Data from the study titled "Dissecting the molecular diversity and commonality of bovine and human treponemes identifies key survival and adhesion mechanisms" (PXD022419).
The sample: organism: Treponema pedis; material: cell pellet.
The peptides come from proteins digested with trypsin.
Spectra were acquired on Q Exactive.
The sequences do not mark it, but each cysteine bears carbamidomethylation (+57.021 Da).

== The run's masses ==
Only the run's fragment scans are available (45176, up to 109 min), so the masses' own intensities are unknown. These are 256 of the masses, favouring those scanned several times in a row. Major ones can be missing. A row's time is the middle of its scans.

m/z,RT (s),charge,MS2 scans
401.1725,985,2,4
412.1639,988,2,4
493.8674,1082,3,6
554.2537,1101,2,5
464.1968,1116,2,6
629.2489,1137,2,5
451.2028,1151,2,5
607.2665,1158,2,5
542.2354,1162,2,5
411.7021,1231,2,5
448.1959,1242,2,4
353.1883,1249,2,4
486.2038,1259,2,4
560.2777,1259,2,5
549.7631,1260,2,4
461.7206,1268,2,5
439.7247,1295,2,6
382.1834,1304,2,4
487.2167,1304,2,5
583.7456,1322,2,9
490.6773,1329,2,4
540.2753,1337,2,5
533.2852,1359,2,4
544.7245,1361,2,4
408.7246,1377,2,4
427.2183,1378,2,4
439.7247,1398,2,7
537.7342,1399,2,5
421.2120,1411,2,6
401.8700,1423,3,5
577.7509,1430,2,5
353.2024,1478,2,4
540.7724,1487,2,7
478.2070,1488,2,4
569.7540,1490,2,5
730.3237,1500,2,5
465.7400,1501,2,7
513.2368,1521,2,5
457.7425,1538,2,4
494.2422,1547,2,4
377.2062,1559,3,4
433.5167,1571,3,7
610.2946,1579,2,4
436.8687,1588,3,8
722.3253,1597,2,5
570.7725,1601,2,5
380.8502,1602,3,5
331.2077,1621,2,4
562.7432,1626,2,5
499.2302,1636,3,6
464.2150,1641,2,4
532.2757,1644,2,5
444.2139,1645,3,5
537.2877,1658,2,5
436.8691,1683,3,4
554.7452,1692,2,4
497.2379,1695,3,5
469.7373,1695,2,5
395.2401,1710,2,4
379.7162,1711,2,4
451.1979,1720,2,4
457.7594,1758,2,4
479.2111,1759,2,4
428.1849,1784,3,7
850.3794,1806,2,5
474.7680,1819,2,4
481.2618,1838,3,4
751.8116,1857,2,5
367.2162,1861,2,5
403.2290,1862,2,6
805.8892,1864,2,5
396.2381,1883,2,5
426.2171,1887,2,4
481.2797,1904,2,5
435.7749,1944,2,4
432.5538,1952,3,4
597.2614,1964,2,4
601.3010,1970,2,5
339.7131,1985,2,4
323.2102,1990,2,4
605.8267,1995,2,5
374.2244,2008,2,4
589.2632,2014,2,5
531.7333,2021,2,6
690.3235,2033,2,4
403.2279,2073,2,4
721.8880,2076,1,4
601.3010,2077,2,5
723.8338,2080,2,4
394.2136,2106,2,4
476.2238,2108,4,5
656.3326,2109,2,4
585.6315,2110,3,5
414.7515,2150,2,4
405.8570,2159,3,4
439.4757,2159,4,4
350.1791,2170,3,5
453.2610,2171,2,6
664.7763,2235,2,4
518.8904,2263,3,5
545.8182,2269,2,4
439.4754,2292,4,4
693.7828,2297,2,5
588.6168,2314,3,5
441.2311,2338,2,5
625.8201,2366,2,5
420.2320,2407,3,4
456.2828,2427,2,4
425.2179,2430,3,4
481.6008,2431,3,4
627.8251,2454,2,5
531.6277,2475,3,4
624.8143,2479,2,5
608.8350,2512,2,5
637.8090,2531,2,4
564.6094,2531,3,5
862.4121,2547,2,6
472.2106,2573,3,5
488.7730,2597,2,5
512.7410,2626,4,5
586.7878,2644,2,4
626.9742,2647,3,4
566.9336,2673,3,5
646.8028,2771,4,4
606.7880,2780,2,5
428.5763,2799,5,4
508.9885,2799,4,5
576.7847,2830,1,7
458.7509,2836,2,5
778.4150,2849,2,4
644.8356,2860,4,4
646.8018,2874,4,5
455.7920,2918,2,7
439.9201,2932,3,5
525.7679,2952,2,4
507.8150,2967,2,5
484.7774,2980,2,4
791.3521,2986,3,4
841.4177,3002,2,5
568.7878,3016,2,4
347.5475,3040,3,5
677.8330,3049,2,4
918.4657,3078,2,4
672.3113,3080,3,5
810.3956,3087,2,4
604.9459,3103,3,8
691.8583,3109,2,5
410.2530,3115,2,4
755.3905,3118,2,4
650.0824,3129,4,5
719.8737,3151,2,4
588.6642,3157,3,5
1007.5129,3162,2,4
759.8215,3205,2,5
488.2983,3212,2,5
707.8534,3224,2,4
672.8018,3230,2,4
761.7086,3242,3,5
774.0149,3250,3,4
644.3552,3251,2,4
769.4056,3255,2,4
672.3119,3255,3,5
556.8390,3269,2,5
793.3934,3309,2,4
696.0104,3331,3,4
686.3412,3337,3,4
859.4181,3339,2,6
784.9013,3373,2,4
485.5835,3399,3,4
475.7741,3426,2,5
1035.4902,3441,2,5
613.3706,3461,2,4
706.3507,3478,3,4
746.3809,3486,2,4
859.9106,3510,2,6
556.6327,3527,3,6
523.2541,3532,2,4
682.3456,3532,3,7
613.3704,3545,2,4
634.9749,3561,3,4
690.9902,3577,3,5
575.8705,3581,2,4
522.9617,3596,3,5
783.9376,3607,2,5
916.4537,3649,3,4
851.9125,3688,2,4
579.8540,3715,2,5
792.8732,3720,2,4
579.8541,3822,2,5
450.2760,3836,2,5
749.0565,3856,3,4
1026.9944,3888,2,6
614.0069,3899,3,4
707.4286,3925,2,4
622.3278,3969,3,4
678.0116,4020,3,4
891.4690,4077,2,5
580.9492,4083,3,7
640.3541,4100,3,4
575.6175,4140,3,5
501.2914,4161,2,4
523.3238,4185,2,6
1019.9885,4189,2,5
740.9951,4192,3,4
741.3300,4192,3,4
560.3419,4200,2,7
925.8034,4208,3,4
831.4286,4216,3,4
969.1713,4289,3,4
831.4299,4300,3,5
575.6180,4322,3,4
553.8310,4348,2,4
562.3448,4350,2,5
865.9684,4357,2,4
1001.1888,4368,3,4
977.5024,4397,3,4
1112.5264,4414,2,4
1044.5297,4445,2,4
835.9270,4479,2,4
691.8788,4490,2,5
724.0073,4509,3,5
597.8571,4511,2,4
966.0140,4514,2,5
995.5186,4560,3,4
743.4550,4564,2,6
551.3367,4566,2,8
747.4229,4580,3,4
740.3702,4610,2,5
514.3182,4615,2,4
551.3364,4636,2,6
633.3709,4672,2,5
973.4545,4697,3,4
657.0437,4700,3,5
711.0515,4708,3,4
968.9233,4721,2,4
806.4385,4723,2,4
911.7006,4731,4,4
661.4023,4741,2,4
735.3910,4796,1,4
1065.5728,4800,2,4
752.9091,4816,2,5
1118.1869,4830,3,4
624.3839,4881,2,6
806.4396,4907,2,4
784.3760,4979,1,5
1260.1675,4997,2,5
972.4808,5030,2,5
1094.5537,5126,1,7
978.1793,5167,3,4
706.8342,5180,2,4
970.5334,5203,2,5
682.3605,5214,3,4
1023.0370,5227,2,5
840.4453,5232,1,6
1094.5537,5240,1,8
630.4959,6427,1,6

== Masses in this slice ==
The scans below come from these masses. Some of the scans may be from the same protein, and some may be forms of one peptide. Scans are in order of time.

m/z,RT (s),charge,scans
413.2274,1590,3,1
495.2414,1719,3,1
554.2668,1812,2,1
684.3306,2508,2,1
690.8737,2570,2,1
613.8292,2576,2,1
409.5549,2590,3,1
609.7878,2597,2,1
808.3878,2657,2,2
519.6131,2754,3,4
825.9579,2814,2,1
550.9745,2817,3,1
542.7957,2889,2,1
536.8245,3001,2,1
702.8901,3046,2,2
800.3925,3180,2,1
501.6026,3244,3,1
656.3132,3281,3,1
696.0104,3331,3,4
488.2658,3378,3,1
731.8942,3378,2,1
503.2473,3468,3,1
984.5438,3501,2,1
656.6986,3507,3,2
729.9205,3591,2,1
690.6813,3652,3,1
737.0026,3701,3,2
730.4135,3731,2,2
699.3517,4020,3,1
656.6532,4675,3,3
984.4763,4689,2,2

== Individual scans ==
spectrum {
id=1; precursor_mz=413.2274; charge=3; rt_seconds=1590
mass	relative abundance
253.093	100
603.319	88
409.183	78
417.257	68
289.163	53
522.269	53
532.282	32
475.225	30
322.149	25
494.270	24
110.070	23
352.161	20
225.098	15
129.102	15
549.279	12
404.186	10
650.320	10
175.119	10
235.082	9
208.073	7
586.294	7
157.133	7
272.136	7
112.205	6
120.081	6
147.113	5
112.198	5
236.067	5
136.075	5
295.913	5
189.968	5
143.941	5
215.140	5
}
Annotation:
253.093	b2
603.319	y5
409.183	b4
417.257	y3
522.269	b5
532.282	y4
494.270	a5
110.070	Imm-H
352.161	b3
225.098	a2
129.102	y1-18
235.082	b2-18
586.294	y5-17
147.113	y1
Proposed sequence: DHVGLIADNRK, 99%
Source protein: AMP-binding protein (TPE_0470, S6A2U2, Treponema pedis)

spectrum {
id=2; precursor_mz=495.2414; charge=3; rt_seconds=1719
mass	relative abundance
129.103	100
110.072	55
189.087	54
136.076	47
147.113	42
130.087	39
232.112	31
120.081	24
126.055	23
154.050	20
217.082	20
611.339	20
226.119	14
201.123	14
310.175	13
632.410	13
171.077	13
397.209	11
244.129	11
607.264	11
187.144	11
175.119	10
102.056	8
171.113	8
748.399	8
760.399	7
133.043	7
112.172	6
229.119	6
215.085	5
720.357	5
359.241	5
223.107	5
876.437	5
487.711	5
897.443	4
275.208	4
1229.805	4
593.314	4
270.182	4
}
Annotation:
129.103	y1-18
110.072	Imm-H
189.087	a2
136.076	Imm-Y
147.113	y1
130.087	y1-17
120.081	Imm-F
217.082	b2
611.339	y5
201.123	internal-LS
310.175	y2
397.209	y3
244.129	internal-DK
102.056	Imm-E
748.399	y6
487.711	b8(2+)
Proposed sequence: SEDKEFHTLSYK, 99%
Source protein: AMP-binding protein (TPE_0470, S6A2U2, Treponema pedis)

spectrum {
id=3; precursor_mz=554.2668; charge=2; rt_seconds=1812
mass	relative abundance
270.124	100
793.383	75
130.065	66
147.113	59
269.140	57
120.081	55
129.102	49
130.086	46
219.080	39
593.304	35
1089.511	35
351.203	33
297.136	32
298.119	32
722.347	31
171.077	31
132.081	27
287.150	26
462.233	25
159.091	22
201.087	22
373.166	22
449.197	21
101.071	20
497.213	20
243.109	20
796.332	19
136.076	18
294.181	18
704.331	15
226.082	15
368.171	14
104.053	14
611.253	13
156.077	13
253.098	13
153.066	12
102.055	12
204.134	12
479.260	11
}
Annotation:
793.383	y7
147.113	y1
120.081	Imm-F
129.102	y1-18
130.086	y1-17
593.304	y5
351.203	y3
297.136	b2-18
298.119	b2-17
722.347	y6
287.150	a2
462.233	y4-17
159.091	Imm-W
201.087	internal-AE
101.071	a1
497.213	b4-18
243.109	internal-NQ
796.332	b7-18
294.181	y2
704.331	y6-18
368.171	b3-18
611.253	b5-18
102.055	Imm-E
479.260	y4
Proposed sequence: QWAENQGFK, 99%
Source protein: AMP-binding protein (TPE_0470, S6A2U2, Treponema pedis)

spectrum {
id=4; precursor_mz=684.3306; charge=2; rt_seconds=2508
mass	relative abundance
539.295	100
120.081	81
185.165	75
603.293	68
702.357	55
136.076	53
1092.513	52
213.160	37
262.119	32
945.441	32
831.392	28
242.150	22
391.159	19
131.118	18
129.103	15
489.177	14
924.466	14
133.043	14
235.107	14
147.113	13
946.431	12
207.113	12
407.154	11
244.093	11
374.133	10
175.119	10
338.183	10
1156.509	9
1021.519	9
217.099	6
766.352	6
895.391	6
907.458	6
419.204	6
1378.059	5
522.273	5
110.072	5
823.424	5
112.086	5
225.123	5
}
Annotation: no assignments
Proposed sequence: unknown

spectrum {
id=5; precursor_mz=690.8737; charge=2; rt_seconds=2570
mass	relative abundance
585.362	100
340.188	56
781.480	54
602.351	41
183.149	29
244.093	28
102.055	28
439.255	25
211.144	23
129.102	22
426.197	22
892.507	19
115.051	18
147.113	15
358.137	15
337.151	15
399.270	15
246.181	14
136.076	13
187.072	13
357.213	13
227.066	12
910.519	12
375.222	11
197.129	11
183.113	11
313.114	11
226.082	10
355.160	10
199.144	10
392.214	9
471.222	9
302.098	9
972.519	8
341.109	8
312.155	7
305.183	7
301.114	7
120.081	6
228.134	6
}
Annotation:
585.362	y5
340.188	internal-IEP
781.480	y7
183.149	internal-PI-28
244.093	b3
102.055	Imm-E
439.255	internal-IEPV
211.144	internal-PI
129.102	y1-18
892.507	y8-18
115.051	b2
147.113	y1
358.137	b4
246.181	y2
187.072	internal-GE
357.213	y3-18
910.519	y8
375.222	y3
197.129	internal-PV
226.082	b3-18
471.222	b5
341.109	b4-17
301.114	internal-GEN
228.134	internal-NI
Proposed sequence: GGENIEPVPIEVK, 99%
Source protein: AMP-binding protein (TPE_0470, S6A2U2, Treponema pedis)
Apparently also in the isolation window: EDGVDYVPLSTGK, charge 2, m/z 690.34; its peaks: b3 302.098, y3 305.183, y4 392.214, y6 602.351

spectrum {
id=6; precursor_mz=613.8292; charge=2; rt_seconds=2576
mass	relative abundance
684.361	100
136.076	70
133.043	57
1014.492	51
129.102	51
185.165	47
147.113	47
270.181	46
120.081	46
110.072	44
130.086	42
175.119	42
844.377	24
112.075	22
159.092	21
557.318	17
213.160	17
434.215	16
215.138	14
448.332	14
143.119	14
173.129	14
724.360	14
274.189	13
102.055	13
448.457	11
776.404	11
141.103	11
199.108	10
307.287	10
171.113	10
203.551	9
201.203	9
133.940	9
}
Annotation:
684.361	y5
133.043	Imm-C(cam)
1014.492	y8
185.165	a2
270.181	b3
120.081	Imm-F
110.072	Imm-H
175.119	y1
213.160	b2
143.119	internal-LG-28
171.113	internal-LG
Proposed sequence: VLGLCPHFQR, 98%
Source protein: AMP-binding protein (TPE_0470, S6A2U2, Treponema pedis)

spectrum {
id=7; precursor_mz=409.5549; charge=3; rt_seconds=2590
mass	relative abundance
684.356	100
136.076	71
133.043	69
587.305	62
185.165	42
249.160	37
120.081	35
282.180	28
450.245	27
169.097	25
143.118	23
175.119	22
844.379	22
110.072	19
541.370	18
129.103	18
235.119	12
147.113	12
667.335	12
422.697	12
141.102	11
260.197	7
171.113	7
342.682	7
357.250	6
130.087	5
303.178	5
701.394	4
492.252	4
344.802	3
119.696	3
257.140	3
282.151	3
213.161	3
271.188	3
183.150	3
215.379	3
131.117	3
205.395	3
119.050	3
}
Same neutral mass as scan 6, in a different charge state and at about the same time. Shared peaks include scan 6's b2, y1 and y5.
Annotation:
684.356	y5
133.043	Imm-C(cam)
587.305	y4
185.165	a2
120.081	Imm-F
450.245	y3
143.118	internal-LG-28
175.119	y1
844.379	y6
110.072	Imm-H
235.119	internal-PH
667.335	y5-17
422.697	y6(2+)
171.113	internal-LG
342.682	y5(2+)
303.178	y2
213.161	b2
Proposed sequence: VLGLCPHFQR, 99%
Source protein: AMP-binding protein (TPE_0470, S6A2U2, Treponema pedis)

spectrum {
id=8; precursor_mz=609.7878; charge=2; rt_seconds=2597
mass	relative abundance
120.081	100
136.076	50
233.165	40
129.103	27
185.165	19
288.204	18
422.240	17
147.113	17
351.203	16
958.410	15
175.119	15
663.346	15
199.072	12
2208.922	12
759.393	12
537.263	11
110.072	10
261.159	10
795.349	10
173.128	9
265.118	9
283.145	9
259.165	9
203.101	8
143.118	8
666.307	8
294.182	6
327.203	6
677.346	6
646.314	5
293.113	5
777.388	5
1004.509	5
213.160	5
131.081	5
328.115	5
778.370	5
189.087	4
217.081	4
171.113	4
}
Annotation:
120.081	Imm-F
136.076	Imm-Y
233.165	a2
129.103	y1-18
422.240	y4
147.113	y1
351.203	y3
958.410	y8
537.263	y5
261.159	b2
795.349	y7
265.118	internal-YE-28
666.307	y6
294.182	y2
293.113	internal-YE
Proposed sequence: IFYEEDAGFK, 99%
Source protein: GrdX protein (TPE_1875, S6A8S7, Treponema pedis)
Apparently also in the isolation window: LVNLNPVEYR, charge 2, m/z 608.84; its peaks: y1 175.119, b2 213.160, b3 327.203, y5 663.346, y6 777.388, y8 1004.509

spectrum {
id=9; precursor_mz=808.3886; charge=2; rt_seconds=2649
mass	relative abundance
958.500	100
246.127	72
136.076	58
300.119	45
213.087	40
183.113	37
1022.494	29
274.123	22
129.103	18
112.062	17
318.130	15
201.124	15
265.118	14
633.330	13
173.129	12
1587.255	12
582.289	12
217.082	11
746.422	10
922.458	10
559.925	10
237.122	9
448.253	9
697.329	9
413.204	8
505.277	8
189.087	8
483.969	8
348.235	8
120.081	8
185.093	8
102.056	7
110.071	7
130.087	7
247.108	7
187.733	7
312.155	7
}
Annotation:
958.500	y9-64
136.076	Imm-Y
300.119	internal-SET-18
183.113	b2-18
1022.494	y9
129.103	y1-18
318.130	internal-SET
201.124	b2
173.129	a2
582.289	internal-PDIGAQ
746.422	y7-64
697.329	y6
413.204	b4-18
505.277	y4-64
120.081	Imm-F
102.056	Imm-E
130.087	y1-17
312.155	b3-18
Proposed sequence: ISETYPDIGAQM[Oxidation]FK, 60%; other, 40%
Source protein: AMP-binding protein (TPE_0470, S6A2U2, Treponema pedis), if the peptide is right

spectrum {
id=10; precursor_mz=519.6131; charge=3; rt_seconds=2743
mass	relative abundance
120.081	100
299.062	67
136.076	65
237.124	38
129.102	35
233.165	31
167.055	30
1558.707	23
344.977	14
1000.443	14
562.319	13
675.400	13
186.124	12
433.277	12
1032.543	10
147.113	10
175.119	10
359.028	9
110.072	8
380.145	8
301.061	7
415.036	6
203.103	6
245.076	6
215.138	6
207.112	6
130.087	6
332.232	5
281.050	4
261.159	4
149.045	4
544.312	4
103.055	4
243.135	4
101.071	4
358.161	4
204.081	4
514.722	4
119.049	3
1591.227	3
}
Annotation:
120.081	Imm-F
136.076	Imm-Y
129.102	y1-18
233.165	a2
562.319	y5
675.400	y6
186.124	internal-GK
433.277	y4
1032.543	y9
147.113	y1
380.145	internal-TYD
245.076	internal-DE
215.138	internal-LT
130.087	y1-17
332.232	y3
261.159	b2
544.312	y5-18
243.135	internal-EI
358.161	internal-DEI
Proposed sequence: FLTYDEIIETGKK, 99%
Source protein: AMP-binding protein (TPE_0470, S6A2U2, Treponema pedis)

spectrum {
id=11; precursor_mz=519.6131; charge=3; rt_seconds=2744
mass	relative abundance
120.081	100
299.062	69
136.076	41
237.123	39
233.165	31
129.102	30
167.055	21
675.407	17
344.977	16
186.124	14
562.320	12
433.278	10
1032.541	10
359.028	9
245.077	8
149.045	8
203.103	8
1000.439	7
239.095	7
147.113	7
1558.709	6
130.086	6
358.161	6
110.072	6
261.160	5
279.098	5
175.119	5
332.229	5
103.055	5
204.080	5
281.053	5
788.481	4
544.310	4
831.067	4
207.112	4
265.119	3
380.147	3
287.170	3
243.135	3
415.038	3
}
The same precursor as scan 10 and at about the same time. Recurring here: scan 10's b2, y1, y3, y4, y5 and y6.
Annotation:
120.081	Imm-F
136.076	Imm-Y
237.123	internal-TY-28
233.165	a2
129.102	y1-18
675.407	y6
186.124	internal-GK
562.320	y5
433.278	y4
245.077	internal-DE
147.113	y1
130.086	y1-17
358.161	internal-DEI
261.160	b2
279.098	internal-YD
332.229	y3
788.481	y7
544.310	y5-18
265.119	internal-TY
380.147	internal-TYD
287.170	internal-TGK
243.135	internal-EI
Proposed sequence: FLTYDEIIETGKK, 99%
Source protein: AMP-binding protein (TPE_0470, S6A2U2, Treponema pedis)

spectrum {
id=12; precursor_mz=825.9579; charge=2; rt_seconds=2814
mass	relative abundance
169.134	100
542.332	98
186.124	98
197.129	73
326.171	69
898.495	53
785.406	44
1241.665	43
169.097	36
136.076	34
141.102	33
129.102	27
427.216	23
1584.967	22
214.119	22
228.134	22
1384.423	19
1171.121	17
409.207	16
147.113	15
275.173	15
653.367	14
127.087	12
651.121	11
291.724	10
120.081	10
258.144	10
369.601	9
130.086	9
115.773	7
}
Annotation:
169.134	internal-VP-28
542.332	y5
186.124	a2
197.129	internal-VP
326.171	internal-PVE
898.495	y8
785.406	y7
1241.665	y11
169.097	internal-PA
141.102	internal-PA-28
129.102	y1-18
427.216	internal-PVET
214.119	b2
228.134	internal-IN
147.113	y1
275.173	y2
653.367	y6-18
258.144	y2-17
130.086	y1-17
Proposed sequence: NVPVETLINEPAVQK, 99%
Source protein: AMP-binding protein (TPE_0470, S6A2U2, Treponema pedis)

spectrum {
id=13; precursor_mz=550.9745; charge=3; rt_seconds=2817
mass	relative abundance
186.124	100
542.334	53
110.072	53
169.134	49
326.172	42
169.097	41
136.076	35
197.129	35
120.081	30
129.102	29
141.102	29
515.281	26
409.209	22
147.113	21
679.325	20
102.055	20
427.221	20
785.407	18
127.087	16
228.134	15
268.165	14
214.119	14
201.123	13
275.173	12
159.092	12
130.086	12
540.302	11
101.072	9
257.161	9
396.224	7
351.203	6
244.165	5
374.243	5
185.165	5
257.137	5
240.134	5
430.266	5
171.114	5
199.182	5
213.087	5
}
The same neutral mass as scan 12, at another charge and at about the same time. Recurring here: that scan's b2, y1, y2, y5 and y7.
Annotation:
186.124	a2
542.334	y5
326.172	internal-PVE
129.102	y1-18
147.113	y1
102.055	Imm-E
427.221	internal-PVET
785.407	y7
268.165	internal-PAV
214.119	b2
275.173	y2
130.086	y1-17
540.302	internal-PVETL
101.072	Imm-Q
257.161	y2-18
396.224	internal-PAVQ
374.243	y3
Proposed sequence: NVPVETLINEPAVQK, 90%
Source protein: AMP-binding protein (TPE_0470, S6A2U2, Treponema pedis)

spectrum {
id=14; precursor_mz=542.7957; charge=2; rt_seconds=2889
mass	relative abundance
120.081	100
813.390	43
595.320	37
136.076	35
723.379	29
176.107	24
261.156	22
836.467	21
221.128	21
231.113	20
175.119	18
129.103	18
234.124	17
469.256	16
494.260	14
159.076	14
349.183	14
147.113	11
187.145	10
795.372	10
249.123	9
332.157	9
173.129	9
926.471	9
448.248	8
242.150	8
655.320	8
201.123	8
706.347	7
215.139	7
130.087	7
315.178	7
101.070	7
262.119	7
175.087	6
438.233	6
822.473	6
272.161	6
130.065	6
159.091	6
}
Annotation:
120.081	Imm-F
595.320	y5
723.379	y6
836.467	y7
221.128	a2
231.113	b2-18
175.119	y1
469.256	y8(2+)
349.183	y3
187.145	internal-TL-28
249.123	b2
332.157	y3-17
448.248	y4
242.150	internal-LQ
706.347	y6-17
215.139	internal-TL
101.070	Imm-Q
Proposed sequence: FTLQFVSSR, 99%
Source protein: GrdX protein (TPE_1875, S6A8S7, Treponema pedis)
Apparently also in the isolation window: SALGTADFFR, charge 2, m/z 542.78; its peaks: b2 159.076, b3 272.161, y5 655.320, y7 813.390, y8 926.471

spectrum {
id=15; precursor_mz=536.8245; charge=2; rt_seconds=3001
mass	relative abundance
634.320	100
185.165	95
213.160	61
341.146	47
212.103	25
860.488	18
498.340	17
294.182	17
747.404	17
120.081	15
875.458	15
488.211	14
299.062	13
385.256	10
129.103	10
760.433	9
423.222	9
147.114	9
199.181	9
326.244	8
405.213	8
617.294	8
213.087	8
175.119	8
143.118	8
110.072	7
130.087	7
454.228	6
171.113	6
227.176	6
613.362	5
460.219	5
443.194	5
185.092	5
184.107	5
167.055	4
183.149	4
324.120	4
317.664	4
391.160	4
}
Annotation:
634.320	y5
185.165	a2
213.160	b2
341.146	internal-PNE
212.103	internal-PN
860.488	y7
294.182	y2
747.404	y6
120.081	Imm-F
488.211	internal-PNEF
129.103	y1-18
423.222	y3
147.114	y1
199.181	internal-LL-28
326.244	b3
405.213	y3-18
617.294	y5-17
130.087	y1-17
454.228	internal-LPNE
227.176	internal-LL
184.107	internal-PN-28
317.664	y5(2+)
391.160	internal-NEF
Proposed sequence: IVLLPNEFK, 99%
Source protein: AMP-binding protein (TPE_0470, S6A2U2, Treponema pedis)
Apparently also in the isolation window: TPDFDIPLR, charge 2, m/z 537.29; its peaks: y1 175.119, y3 385.256, y4 498.340, y6 760.433, y7 875.458

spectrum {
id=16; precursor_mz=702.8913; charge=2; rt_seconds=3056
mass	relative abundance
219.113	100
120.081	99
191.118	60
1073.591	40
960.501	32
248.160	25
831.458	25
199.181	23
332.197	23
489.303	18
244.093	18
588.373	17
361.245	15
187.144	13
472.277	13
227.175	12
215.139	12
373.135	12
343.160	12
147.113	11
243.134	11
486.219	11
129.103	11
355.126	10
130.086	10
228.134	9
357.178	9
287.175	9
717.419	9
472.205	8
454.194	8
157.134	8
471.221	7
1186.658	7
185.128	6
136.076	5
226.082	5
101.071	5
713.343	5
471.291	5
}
Annotation:
219.113	b2
120.081	Imm-F
191.118	a2
1073.591	y9
960.501	y8
248.160	y2
831.458	y7
199.181	internal-IL-28
332.197	b3
489.303	y4
244.093	internal-EN
588.373	y5
361.245	y3
187.144	internal-IT-28
472.277	y4-17
227.175	internal-IL
215.139	internal-IT
373.135	internal-ENE
343.160	internal-NEV
147.113	y1
243.134	internal-LE
486.219	internal-LENE
129.103	y1-18
355.126	internal-ENE-18
130.086	y1-17
228.134	internal-VQ
357.178	internal-LEN
717.419	y6
472.205	internal-ENEV
157.134	internal-AI-28
471.221	internal-NEVQ
1186.658	y10
185.128	internal-AI
226.082	internal-EN-18
101.071	Imm-Q
471.291	y4-18
Proposed sequence: FAILENEVQITK, 99%
Source protein: AMP-binding protein (TPE_0470, S6A2U2, Treponema pedis)

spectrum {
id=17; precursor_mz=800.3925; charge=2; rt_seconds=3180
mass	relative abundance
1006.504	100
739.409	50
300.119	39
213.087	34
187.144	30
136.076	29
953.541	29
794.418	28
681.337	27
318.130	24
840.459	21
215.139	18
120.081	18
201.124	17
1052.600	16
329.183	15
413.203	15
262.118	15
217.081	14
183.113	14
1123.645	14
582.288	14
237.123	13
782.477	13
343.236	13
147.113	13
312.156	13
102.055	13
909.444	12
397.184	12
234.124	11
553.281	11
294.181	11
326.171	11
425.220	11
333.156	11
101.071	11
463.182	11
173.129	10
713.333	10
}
Annotation:
1006.504	y9
300.119	internal-SET-18
213.087	internal-PD
136.076	Imm-Y
794.418	y7
681.337	y6
318.130	internal-SET
120.081	Imm-F
201.124	b2
413.203	b4-18
217.081	internal-SE
183.113	b2-18
582.288	internal-PDIGAQ
147.113	y1
312.156	b3-18
102.055	Imm-E
909.444	y8
553.281	y4
294.181	y2
326.171	internal-PDI
425.220	y3
101.071	Imm-Q
173.129	a2
Proposed sequence: ISETYPDIGAQMFK, 99%
Source protein: AMP-binding protein (TPE_0470, S6A2U2, Treponema pedis)
Apparently also in the isolation window: TLNFAVLTPQGNPVK, charge 2, m/z 799.95; its peaks: b2 215.139, b3 329.183, y3 343.236, y7 739.409, y8 840.459, y9 953.541, y11 1123.645

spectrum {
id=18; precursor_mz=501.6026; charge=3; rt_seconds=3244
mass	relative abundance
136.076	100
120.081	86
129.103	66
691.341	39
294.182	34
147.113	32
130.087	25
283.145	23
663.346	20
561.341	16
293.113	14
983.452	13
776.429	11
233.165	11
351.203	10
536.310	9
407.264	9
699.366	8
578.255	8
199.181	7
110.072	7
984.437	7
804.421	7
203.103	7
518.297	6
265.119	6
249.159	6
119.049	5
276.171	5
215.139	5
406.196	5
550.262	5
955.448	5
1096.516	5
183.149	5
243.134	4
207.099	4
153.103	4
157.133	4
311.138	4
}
Annotation:
136.076	Imm-Y
120.081	Imm-F
129.103	y1-18
691.341	b5
294.182	y2
147.113	y1
130.087	y1-17
663.346	a5
293.113	internal-YE
776.429	a6
536.310	y4
407.264	y3
699.366	y5
578.255	internal-YREE
804.421	b6
518.297	y4-18
265.119	internal-YE-28
249.159	a2
276.171	y2-18
215.139	internal-EI-28
406.196	internal-EIY
1096.516	b8
243.134	internal-EI
Proposed sequence: LYREEIYELFK, 99%
Source protein: AMP-binding protein (TPE_0470, S6A2U2, Treponema pedis)

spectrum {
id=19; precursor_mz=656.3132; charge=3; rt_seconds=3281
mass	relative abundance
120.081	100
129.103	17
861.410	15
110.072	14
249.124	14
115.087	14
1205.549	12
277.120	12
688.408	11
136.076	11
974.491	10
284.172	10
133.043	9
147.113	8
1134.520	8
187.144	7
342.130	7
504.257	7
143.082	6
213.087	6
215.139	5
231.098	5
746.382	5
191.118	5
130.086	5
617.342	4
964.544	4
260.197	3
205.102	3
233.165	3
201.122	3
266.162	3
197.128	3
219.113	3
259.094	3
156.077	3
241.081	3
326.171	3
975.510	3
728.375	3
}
Annotation:
120.081	Imm-F
129.103	y1-18
861.410	y7
110.072	Imm-H
249.124	internal-FE-28
115.087	a2
1205.549	y10
277.120	internal-FE
136.076	Imm-Y
974.491	y8
284.172	y2
133.043	Imm-C(cam)
147.113	y1
1134.520	y9
187.144	internal-TL-28
504.257	y4
143.082	b2
213.087	internal-ET-18
215.139	internal-TL
231.098	internal-ET
746.382	y6
191.118	internal-AF-28
130.086	y1-17
617.342	y5
266.162	y2-18
197.128	internal-TL-18
219.113	internal-AF
259.094	internal-EE
241.081	internal-EE-18
728.375	y6-18
Proposed sequence: AAFEETLACIDEIGYHK, 99%
Source protein: TatD family hydrolase (TPE_2581, S6A234, Treponema pedis)

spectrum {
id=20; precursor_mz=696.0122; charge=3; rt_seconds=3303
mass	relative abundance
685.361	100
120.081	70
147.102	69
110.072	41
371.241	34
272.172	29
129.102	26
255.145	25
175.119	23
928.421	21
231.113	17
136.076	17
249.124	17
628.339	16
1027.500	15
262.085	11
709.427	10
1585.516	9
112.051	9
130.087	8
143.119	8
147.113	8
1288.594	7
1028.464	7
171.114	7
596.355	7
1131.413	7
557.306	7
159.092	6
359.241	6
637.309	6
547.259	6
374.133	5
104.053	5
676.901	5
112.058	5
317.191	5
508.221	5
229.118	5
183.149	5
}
Annotation:
685.361	y7
120.081	Imm-F
110.072	Imm-H
371.241	y3
272.172	y2
255.145	y2-17
175.119	y1
928.421	b8
628.339	y6
1027.500	b9
262.085	internal-M[Oxidation]N
143.119	internal-LG-28
1288.594	b11
171.114	internal-LG
557.306	y5
159.092	Imm-W
637.309	b5
104.053	Imm-M
Proposed sequence: EWLHASFGVM[Oxidation]NLGAADVPR, 99%
Source protein: AMP-binding protein (TPE_0470, S6A2U2, Treponema pedis)

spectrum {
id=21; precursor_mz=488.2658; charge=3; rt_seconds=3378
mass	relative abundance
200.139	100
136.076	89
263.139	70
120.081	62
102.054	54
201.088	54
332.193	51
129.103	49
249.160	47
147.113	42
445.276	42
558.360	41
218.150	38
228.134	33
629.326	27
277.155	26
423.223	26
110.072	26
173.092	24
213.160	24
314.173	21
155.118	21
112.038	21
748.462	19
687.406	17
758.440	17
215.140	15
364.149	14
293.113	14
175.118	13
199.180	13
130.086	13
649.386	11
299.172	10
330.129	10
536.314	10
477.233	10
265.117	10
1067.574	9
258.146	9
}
Annotation:
200.139	y2-18
136.076	Imm-Y
102.054	Imm-E
332.193	y3
129.103	y1-18
249.160	a2
147.113	y1
445.276	y4
558.360	y5
218.150	y2
277.155	b2
314.173	internal-AEL
687.406	y6
758.440	y7
364.149	internal-YEA
130.086	y1-17
299.172	internal-INA
330.129	internal-EAE
477.233	b4
Proposed sequence: LYEAEVAELINAK, 99%
Source protein: AMP-binding protein (TPE_0470, S6A2U2, Treponema pedis)

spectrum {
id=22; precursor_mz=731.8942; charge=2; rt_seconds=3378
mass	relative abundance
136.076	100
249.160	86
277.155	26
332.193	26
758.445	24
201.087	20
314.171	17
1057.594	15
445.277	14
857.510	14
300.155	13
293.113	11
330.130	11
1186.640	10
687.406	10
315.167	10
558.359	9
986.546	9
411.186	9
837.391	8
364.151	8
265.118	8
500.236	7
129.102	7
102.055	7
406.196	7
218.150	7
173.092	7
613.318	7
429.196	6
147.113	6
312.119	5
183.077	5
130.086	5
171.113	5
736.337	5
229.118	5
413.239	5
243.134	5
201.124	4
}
Same neutral mass as scan 21, at another charge and at about the same time. Shared peaks include that scan's b2, y1, y2, y3, y4, y5, y6 and y7.
Annotation:
136.076	Imm-Y
249.160	a2
277.155	b2
332.193	y3
758.445	y7
201.087	internal-EA
314.171	internal-AEL
1057.594	y10
445.277	y4
857.510	y8
300.155	internal-AEV
293.113	internal-YE
330.130	internal-EAE
1186.640	y11
687.406	y6
315.167	y3-17
558.359	y5
986.546	y9
364.151	internal-YEA
265.118	internal-YE-28
129.102	y1-18
102.055	Imm-E
406.196	b3
218.150	y2
173.092	internal-EA-28
429.196	internal-EAEV
147.113	y1
312.119	internal-EAE-18
183.077	internal-EA-18
130.086	y1-17
171.113	internal-VA
229.118	internal-EV
413.239	internal-VAEL
243.134	internal-EL
201.124	y2-17
Proposed sequence: LYEAEVAELINAK, 99%
Source protein: AMP-binding protein (TPE_0470, S6A2U2, Treponema pedis)

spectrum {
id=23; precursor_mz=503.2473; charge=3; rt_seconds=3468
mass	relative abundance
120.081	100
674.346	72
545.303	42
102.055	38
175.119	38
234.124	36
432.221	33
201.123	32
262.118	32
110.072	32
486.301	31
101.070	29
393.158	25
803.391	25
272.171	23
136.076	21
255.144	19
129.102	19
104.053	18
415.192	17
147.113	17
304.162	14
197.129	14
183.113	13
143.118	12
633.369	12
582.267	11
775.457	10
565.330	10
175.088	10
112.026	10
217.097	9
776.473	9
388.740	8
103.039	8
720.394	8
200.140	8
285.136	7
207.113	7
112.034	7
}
Annotation:
120.081	Imm-F
674.346	y5
545.303	y4
102.055	Imm-E
175.119	y1
234.124	a2
432.221	y3
262.118	b2
101.070	Imm-Q
393.158	b3
803.391	y6
104.053	Imm-M
415.192	y3-17
304.162	y2
Proposed sequence: NFMAQLEELQER, 99%
Source protein: AMP-binding protein (TPE_0470, S6A2U2, Treponema pedis)

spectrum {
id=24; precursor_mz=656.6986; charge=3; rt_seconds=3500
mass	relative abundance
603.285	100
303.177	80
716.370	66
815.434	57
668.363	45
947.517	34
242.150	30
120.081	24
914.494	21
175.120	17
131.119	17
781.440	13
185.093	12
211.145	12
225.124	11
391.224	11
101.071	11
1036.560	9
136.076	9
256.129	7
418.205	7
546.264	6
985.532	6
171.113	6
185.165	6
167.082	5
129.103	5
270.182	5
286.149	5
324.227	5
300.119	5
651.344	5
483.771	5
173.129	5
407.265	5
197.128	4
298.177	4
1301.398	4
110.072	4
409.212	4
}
Annotation:
603.285	y5
303.177	y2
716.370	y6
815.434	y7
668.363	b6
242.150	b2
914.494	y8
175.120	y1
781.440	b7
185.093	internal-SP
211.145	internal-PL
225.124	b2-17
101.071	Imm-Q
1036.560	b10-18
418.205	y3
546.264	y4
985.532	y9
171.113	internal-AV
167.082	internal-SP-18
270.182	internal-AVV
286.149	y2-17
324.227	internal-PLI
651.344	b6-17
298.177	internal-SPL
Proposed sequence: LQESPLITTAVVLGQDQR, 99%
Source protein: AMP-binding protein (TPE_0470, S6A2U2, Treponema pedis)

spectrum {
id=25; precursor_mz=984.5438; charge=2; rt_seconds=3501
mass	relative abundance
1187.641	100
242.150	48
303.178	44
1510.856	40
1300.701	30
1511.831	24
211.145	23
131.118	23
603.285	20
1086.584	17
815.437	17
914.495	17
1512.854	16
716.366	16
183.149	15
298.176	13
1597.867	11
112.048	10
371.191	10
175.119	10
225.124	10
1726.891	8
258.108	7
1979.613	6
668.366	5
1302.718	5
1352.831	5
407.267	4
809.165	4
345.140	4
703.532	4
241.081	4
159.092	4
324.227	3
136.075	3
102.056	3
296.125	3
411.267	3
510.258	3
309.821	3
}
Same neutral mass as scan 24, in a different charge state and at about the same time. The peaks in common include scan 24's b2, b6, y1, y2, y5, y6, y7 and y8.
Annotation:
1187.641	y11
242.150	b2
303.178	y2
1510.856	y14
1300.701	y12
211.145	internal-PL
603.285	y5
1086.584	y10
815.437	y7
914.495	y8
716.366	y6
183.149	internal-PL-28
298.176	internal-SPL
1597.867	y15
371.191	b3
175.119	y1
225.124	b2-17
258.108	internal-QE
668.366	b6
345.140	internal-QES
324.227	internal-PLI
102.056	Imm-E
Proposed sequence: LQESPLITTAVVLGQDQR, 99%
Source protein: AMP-binding protein (TPE_0470, S6A2U2, Treponema pedis)

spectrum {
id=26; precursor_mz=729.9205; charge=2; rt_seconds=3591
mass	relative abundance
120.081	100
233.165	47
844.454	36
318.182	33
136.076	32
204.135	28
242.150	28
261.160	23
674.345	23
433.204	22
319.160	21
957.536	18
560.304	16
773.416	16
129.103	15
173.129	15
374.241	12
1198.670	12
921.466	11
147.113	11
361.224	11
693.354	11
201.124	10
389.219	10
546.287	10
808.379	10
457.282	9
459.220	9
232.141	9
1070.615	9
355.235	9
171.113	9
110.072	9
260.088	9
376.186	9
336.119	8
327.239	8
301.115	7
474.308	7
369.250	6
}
Annotation:
120.081	Imm-F
233.165	a2
844.454	y8
318.182	b3
242.150	internal-LGA
261.160	b2
674.345	y6
957.536	y9
560.304	y5
773.416	y7
129.103	y1-18
374.241	y3
1198.670	y12
147.113	y1
361.224	a4
389.219	b4
1070.615	y10
355.235	internal-LGAL
171.113	internal-LG
301.115	internal-NGE
369.250	internal-ALLA
Proposed sequence: FLGALLAVNGENLK, 99%
Source protein: AMP-binding protein (TPE_0470, S6A2U2, Treponema pedis)

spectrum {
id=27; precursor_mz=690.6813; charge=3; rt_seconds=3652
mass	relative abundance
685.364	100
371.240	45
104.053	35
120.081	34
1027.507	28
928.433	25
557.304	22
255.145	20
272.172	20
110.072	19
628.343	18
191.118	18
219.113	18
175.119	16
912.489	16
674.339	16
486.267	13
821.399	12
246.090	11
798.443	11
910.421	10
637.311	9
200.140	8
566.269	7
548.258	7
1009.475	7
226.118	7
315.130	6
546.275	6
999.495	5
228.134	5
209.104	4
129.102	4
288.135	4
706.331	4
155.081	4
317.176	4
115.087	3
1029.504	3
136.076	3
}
Compared with scan 20, the neutral mass is about 15.99 Da lighter. Shared peaks include that scan's b8, b9, y1, y2, y3, y5, y6 and y7.
Annotation:
685.364	y7
371.240	y3
104.053	Imm-M
120.081	Imm-F
1027.507	b9
928.433	b8
557.304	y5
255.145	y2-17
272.172	y2
110.072	Imm-H
628.343	y6
175.119	y1
912.489	y9
486.267	y4
246.090	internal-MN
798.443	y8
910.421	b8-18
637.311	b5
200.140	internal-NL-28
566.269	b4
548.258	b4-18
315.130	internal-GAAD
228.134	internal-NL
209.104	internal-HA
288.135	a2
706.331	b6-18
Proposed sequence: EWLHASFGVMNLGAADVPR, 99%
Source protein: AMP-binding protein (TPE_0470, S6A2U2, Treponema pedis)

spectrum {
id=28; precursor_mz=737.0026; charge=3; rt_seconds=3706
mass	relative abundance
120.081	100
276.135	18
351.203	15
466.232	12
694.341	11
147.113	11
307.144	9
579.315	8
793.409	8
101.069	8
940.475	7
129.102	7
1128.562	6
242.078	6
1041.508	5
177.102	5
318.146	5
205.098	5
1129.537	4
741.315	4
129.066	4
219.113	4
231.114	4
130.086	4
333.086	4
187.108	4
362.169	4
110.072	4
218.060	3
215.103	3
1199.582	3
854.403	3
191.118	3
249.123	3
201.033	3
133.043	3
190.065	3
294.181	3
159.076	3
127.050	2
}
Annotation:
120.081	Imm-F
147.113	y1
307.144	y2
101.069	Imm-Q
129.102	y1-18
219.113	internal-FA
130.086	y1-17
333.086	b3
110.072	Imm-H
218.060	b2
854.403	y7
191.118	internal-FA-28
133.043	Imm-C(cam)
190.065	a2
Proposed sequence: GCDATEQEITHILSFAECK, 90%
Source protein: AMP-binding protein (TPE_0470, S6A2U2, Treponema pedis)

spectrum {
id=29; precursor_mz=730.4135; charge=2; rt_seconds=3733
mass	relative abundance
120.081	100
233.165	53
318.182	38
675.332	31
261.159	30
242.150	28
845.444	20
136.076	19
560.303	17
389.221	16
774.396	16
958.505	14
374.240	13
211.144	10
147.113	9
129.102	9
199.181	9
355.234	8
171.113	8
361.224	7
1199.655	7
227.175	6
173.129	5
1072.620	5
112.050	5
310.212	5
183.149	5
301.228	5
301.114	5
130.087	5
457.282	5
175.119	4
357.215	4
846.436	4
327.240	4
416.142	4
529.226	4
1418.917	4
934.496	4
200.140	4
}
Compared with scan 26, the neutral mass is about 0.99 Da heavier. Shared peaks include scan 26's b2, b3, b4, y1, y3 and y5. Shifted by that mass: scan 26's y6 to 675.332, y7 to 774.396, y8 to 845.444, y9 to 958.505, y12 to 1199.655.
Annotation:
120.081	Imm-F
233.165	a2
318.182	b3
675.332	y6
261.159	b2
242.150	internal-LGA
845.444	y8
560.303	y5
389.221	b4
774.396	y7
958.505	y9
374.240	y3
147.113	y1
129.102	y1-18
199.181	internal-LL-28
355.234	internal-LGAL
171.113	internal-LG
361.224	a4
1199.655	y12
227.175	internal-LL
301.114	internal-GEN
130.087	y1-17
357.215	y3-17
416.142	internal-N[Deamidated]GEN
Proposed sequence: FLGALLAVN[Deamidated]GENLK, 99%
Source protein: AMP-binding protein (TPE_0470, S6A2U2, Treponema pedis)

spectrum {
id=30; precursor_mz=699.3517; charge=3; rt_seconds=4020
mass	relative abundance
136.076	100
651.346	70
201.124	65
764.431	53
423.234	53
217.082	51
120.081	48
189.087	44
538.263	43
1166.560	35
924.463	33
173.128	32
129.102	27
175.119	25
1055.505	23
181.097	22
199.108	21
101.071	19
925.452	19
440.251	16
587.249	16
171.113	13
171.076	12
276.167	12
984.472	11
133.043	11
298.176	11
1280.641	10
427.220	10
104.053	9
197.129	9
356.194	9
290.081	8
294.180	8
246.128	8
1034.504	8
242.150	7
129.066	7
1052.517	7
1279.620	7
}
Annotation:
201.124	a2
120.081	Imm-F
129.102	y1-18
1055.505	y9
925.452	y16-18(2+)
984.472	y8
133.043	Imm-C(cam)
298.176	a3
Proposed sequence: DIPSLECIIAFDNADFKK, 60%; other, 40%
Source protein: AMP-binding protein (TPE_0470, S6A2U2, Treponema pedis), if the peptide is right
Apparently also in the isolation window: SEYPTLQLNQCILDFTR, charge 3, m/z 700.02; its peaks: y1 175.119, b2 217.082, y2 276.167, y3 423.234, y4 538.263, y5 651.346, y6 764.431, y7 924.463, y8 1052.517, y9 1166.560

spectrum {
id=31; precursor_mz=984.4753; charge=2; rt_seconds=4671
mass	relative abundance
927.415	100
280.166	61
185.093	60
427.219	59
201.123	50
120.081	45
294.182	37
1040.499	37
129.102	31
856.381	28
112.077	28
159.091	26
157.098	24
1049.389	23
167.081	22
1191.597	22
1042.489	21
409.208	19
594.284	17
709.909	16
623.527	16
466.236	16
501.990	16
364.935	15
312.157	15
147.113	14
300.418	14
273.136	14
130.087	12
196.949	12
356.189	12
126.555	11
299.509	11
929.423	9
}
Annotation:
927.415	y8
427.219	internal-PSLE
201.123	a2
120.081	Imm-F
294.182	y2
1040.499	y9
129.102	y1-18
856.381	y7
409.208	y3
594.284	y5
147.113	y1
130.087	y1-17
Proposed sequence: DIPSLECIIAFDNADFK, 90%
Source protein: AMP-binding protein (TPE_0470, S6A2U2, Treponema pedis)

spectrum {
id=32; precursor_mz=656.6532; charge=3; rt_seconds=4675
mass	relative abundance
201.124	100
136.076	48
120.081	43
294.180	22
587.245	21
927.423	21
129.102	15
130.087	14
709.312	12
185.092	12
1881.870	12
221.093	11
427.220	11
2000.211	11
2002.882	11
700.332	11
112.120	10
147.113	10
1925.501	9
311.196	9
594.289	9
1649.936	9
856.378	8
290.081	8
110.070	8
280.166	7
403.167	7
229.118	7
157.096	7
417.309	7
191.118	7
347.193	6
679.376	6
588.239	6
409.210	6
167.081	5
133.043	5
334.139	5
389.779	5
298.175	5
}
Same neutral mass as scan 31, at another charge and at about the same time. The peaks in common include that scan's y1, y2, y3, y5, y7 and y8.
Annotation:
201.124	a2
120.081	Imm-F
294.180	y2
587.245	internal-PSLEC
927.423	y8
129.102	y1-18
130.087	y1-17
709.312	y6
185.092	internal-PS
427.220	internal-PSLE
700.332	internal-PSLECI
147.113	y1
594.289	y5
856.378	y7
290.081	internal-EC
403.167	internal-LEC
229.118	b2
157.096	internal-PS-28
409.210	y3
167.081	internal-PS-18
133.043	Imm-C(cam)
334.139	internal-AFD
298.175	a3
Proposed sequence: DIPSLECIIAFDNADFK, 99%
Source protein: AMP-binding protein (TPE_0470, S6A2U2, Treponema pedis)

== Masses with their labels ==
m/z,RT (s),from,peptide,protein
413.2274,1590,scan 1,DHVGLIADNRK,AMP-binding protein (S6A2U2)
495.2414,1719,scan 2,SEDKEFHTLSYK,AMP-binding protein (S6A2U2)
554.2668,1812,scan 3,QWAENQGFK,AMP-binding protein (S6A2U2)
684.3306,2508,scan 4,no label,-
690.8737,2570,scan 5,GGENIEPVPIEVK,AMP-binding protein (S6A2U2)
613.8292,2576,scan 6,VLGLCPHFQR,AMP-binding protein (S6A2U2)
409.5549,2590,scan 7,VLGLCPHFQR,AMP-binding protein (S6A2U2)
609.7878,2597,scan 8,IFYEEDAGFK,GrdX protein (S6A8S7)
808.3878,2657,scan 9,ISETYPDIGAQM[Oxidation]FK (uncertain),"AMP-binding protein (S6A2U2), if the peptide is right"
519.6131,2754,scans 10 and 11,FLTYDEIIETGKK,AMP-binding protein (S6A2U2)
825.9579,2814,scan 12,NVPVETLINEPAVQK,AMP-binding protein (S6A2U2)
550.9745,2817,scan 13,NVPVETLINEPAVQK,AMP-binding protein (S6A2U2)
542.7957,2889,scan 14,FTLQFVSSR,GrdX protein (S6A8S7)
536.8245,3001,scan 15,IVLLPNEFK,AMP-binding protein (S6A2U2)
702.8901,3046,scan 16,FAILENEVQITK,AMP-binding protein (S6A2U2)
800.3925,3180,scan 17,ISETYPDIGAQMFK,AMP-binding protein (S6A2U2)
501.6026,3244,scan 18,LYREEIYELFK,AMP-binding protein (S6A2U2)
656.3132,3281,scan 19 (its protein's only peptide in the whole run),AAFEETLACIDEIGYHK,TatD family hydrolase (S6A234) (rests on one peptide)
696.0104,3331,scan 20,EWLHASFGVM[Oxidation]NLGAADVPR,AMP-binding protein (S6A2U2)
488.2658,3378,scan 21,LYEAEVAELINAK,AMP-binding protein (S6A2U2)
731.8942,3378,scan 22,LYEAEVAELINAK,AMP-binding protein (S6A2U2)
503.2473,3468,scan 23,NFMAQLEELQER,AMP-binding protein (S6A2U2)
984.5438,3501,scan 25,LQESPLITTAVVLGQDQR,AMP-binding protein (S6A2U2)
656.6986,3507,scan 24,LQESPLITTAVVLGQDQR,AMP-binding protein (S6A2U2)
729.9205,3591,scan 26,FLGALLAVNGENLK,AMP-binding protein (S6A2U2)
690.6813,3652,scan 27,EWLHASFGVMNLGAADVPR,AMP-binding protein (S6A2U2)
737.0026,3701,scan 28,GCDATEQEITHILSFAECK,AMP-binding protein (S6A2U2)
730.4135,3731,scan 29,FLGALLAVN[Deamidated]GENLK,AMP-binding protein (S6A2U2)
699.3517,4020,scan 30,DIPSLECIIAFDNADFKK (uncertain),"AMP-binding protein (S6A2U2), if the peptide is right"
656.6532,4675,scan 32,DIPSLECIIAFDNADFK,AMP-binding protein (S6A2U2)
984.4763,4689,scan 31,DIPSLECIIAFDNADFK,AMP-binding protein (S6A2U2)

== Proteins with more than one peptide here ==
- Scans 1, 2, 3, 5, 6, 7, 10, 11, 12, 13, 15, 16, 17, 18, 20, 21, 22, 23, 24, 25, 26, 27, 28, 29, 31 and 32: 18 peptides of AMP-binding protein (TPE_0470, S6A2U2, Treponema pedis). These scans cover residues 15-40, 62-122, 129-145, 160-172, 215-226, 328-337, 511-592, 604-612 and 631-641 of its 641 residues. Scans 9 and 30 may belong here too.
- Scans 8 and 14: 2 peptides of GrdX protein (TPE_1875, S6A8S7, Treponema pedis). These scans cover residues 18-27 and 30-38 of its 127 residues.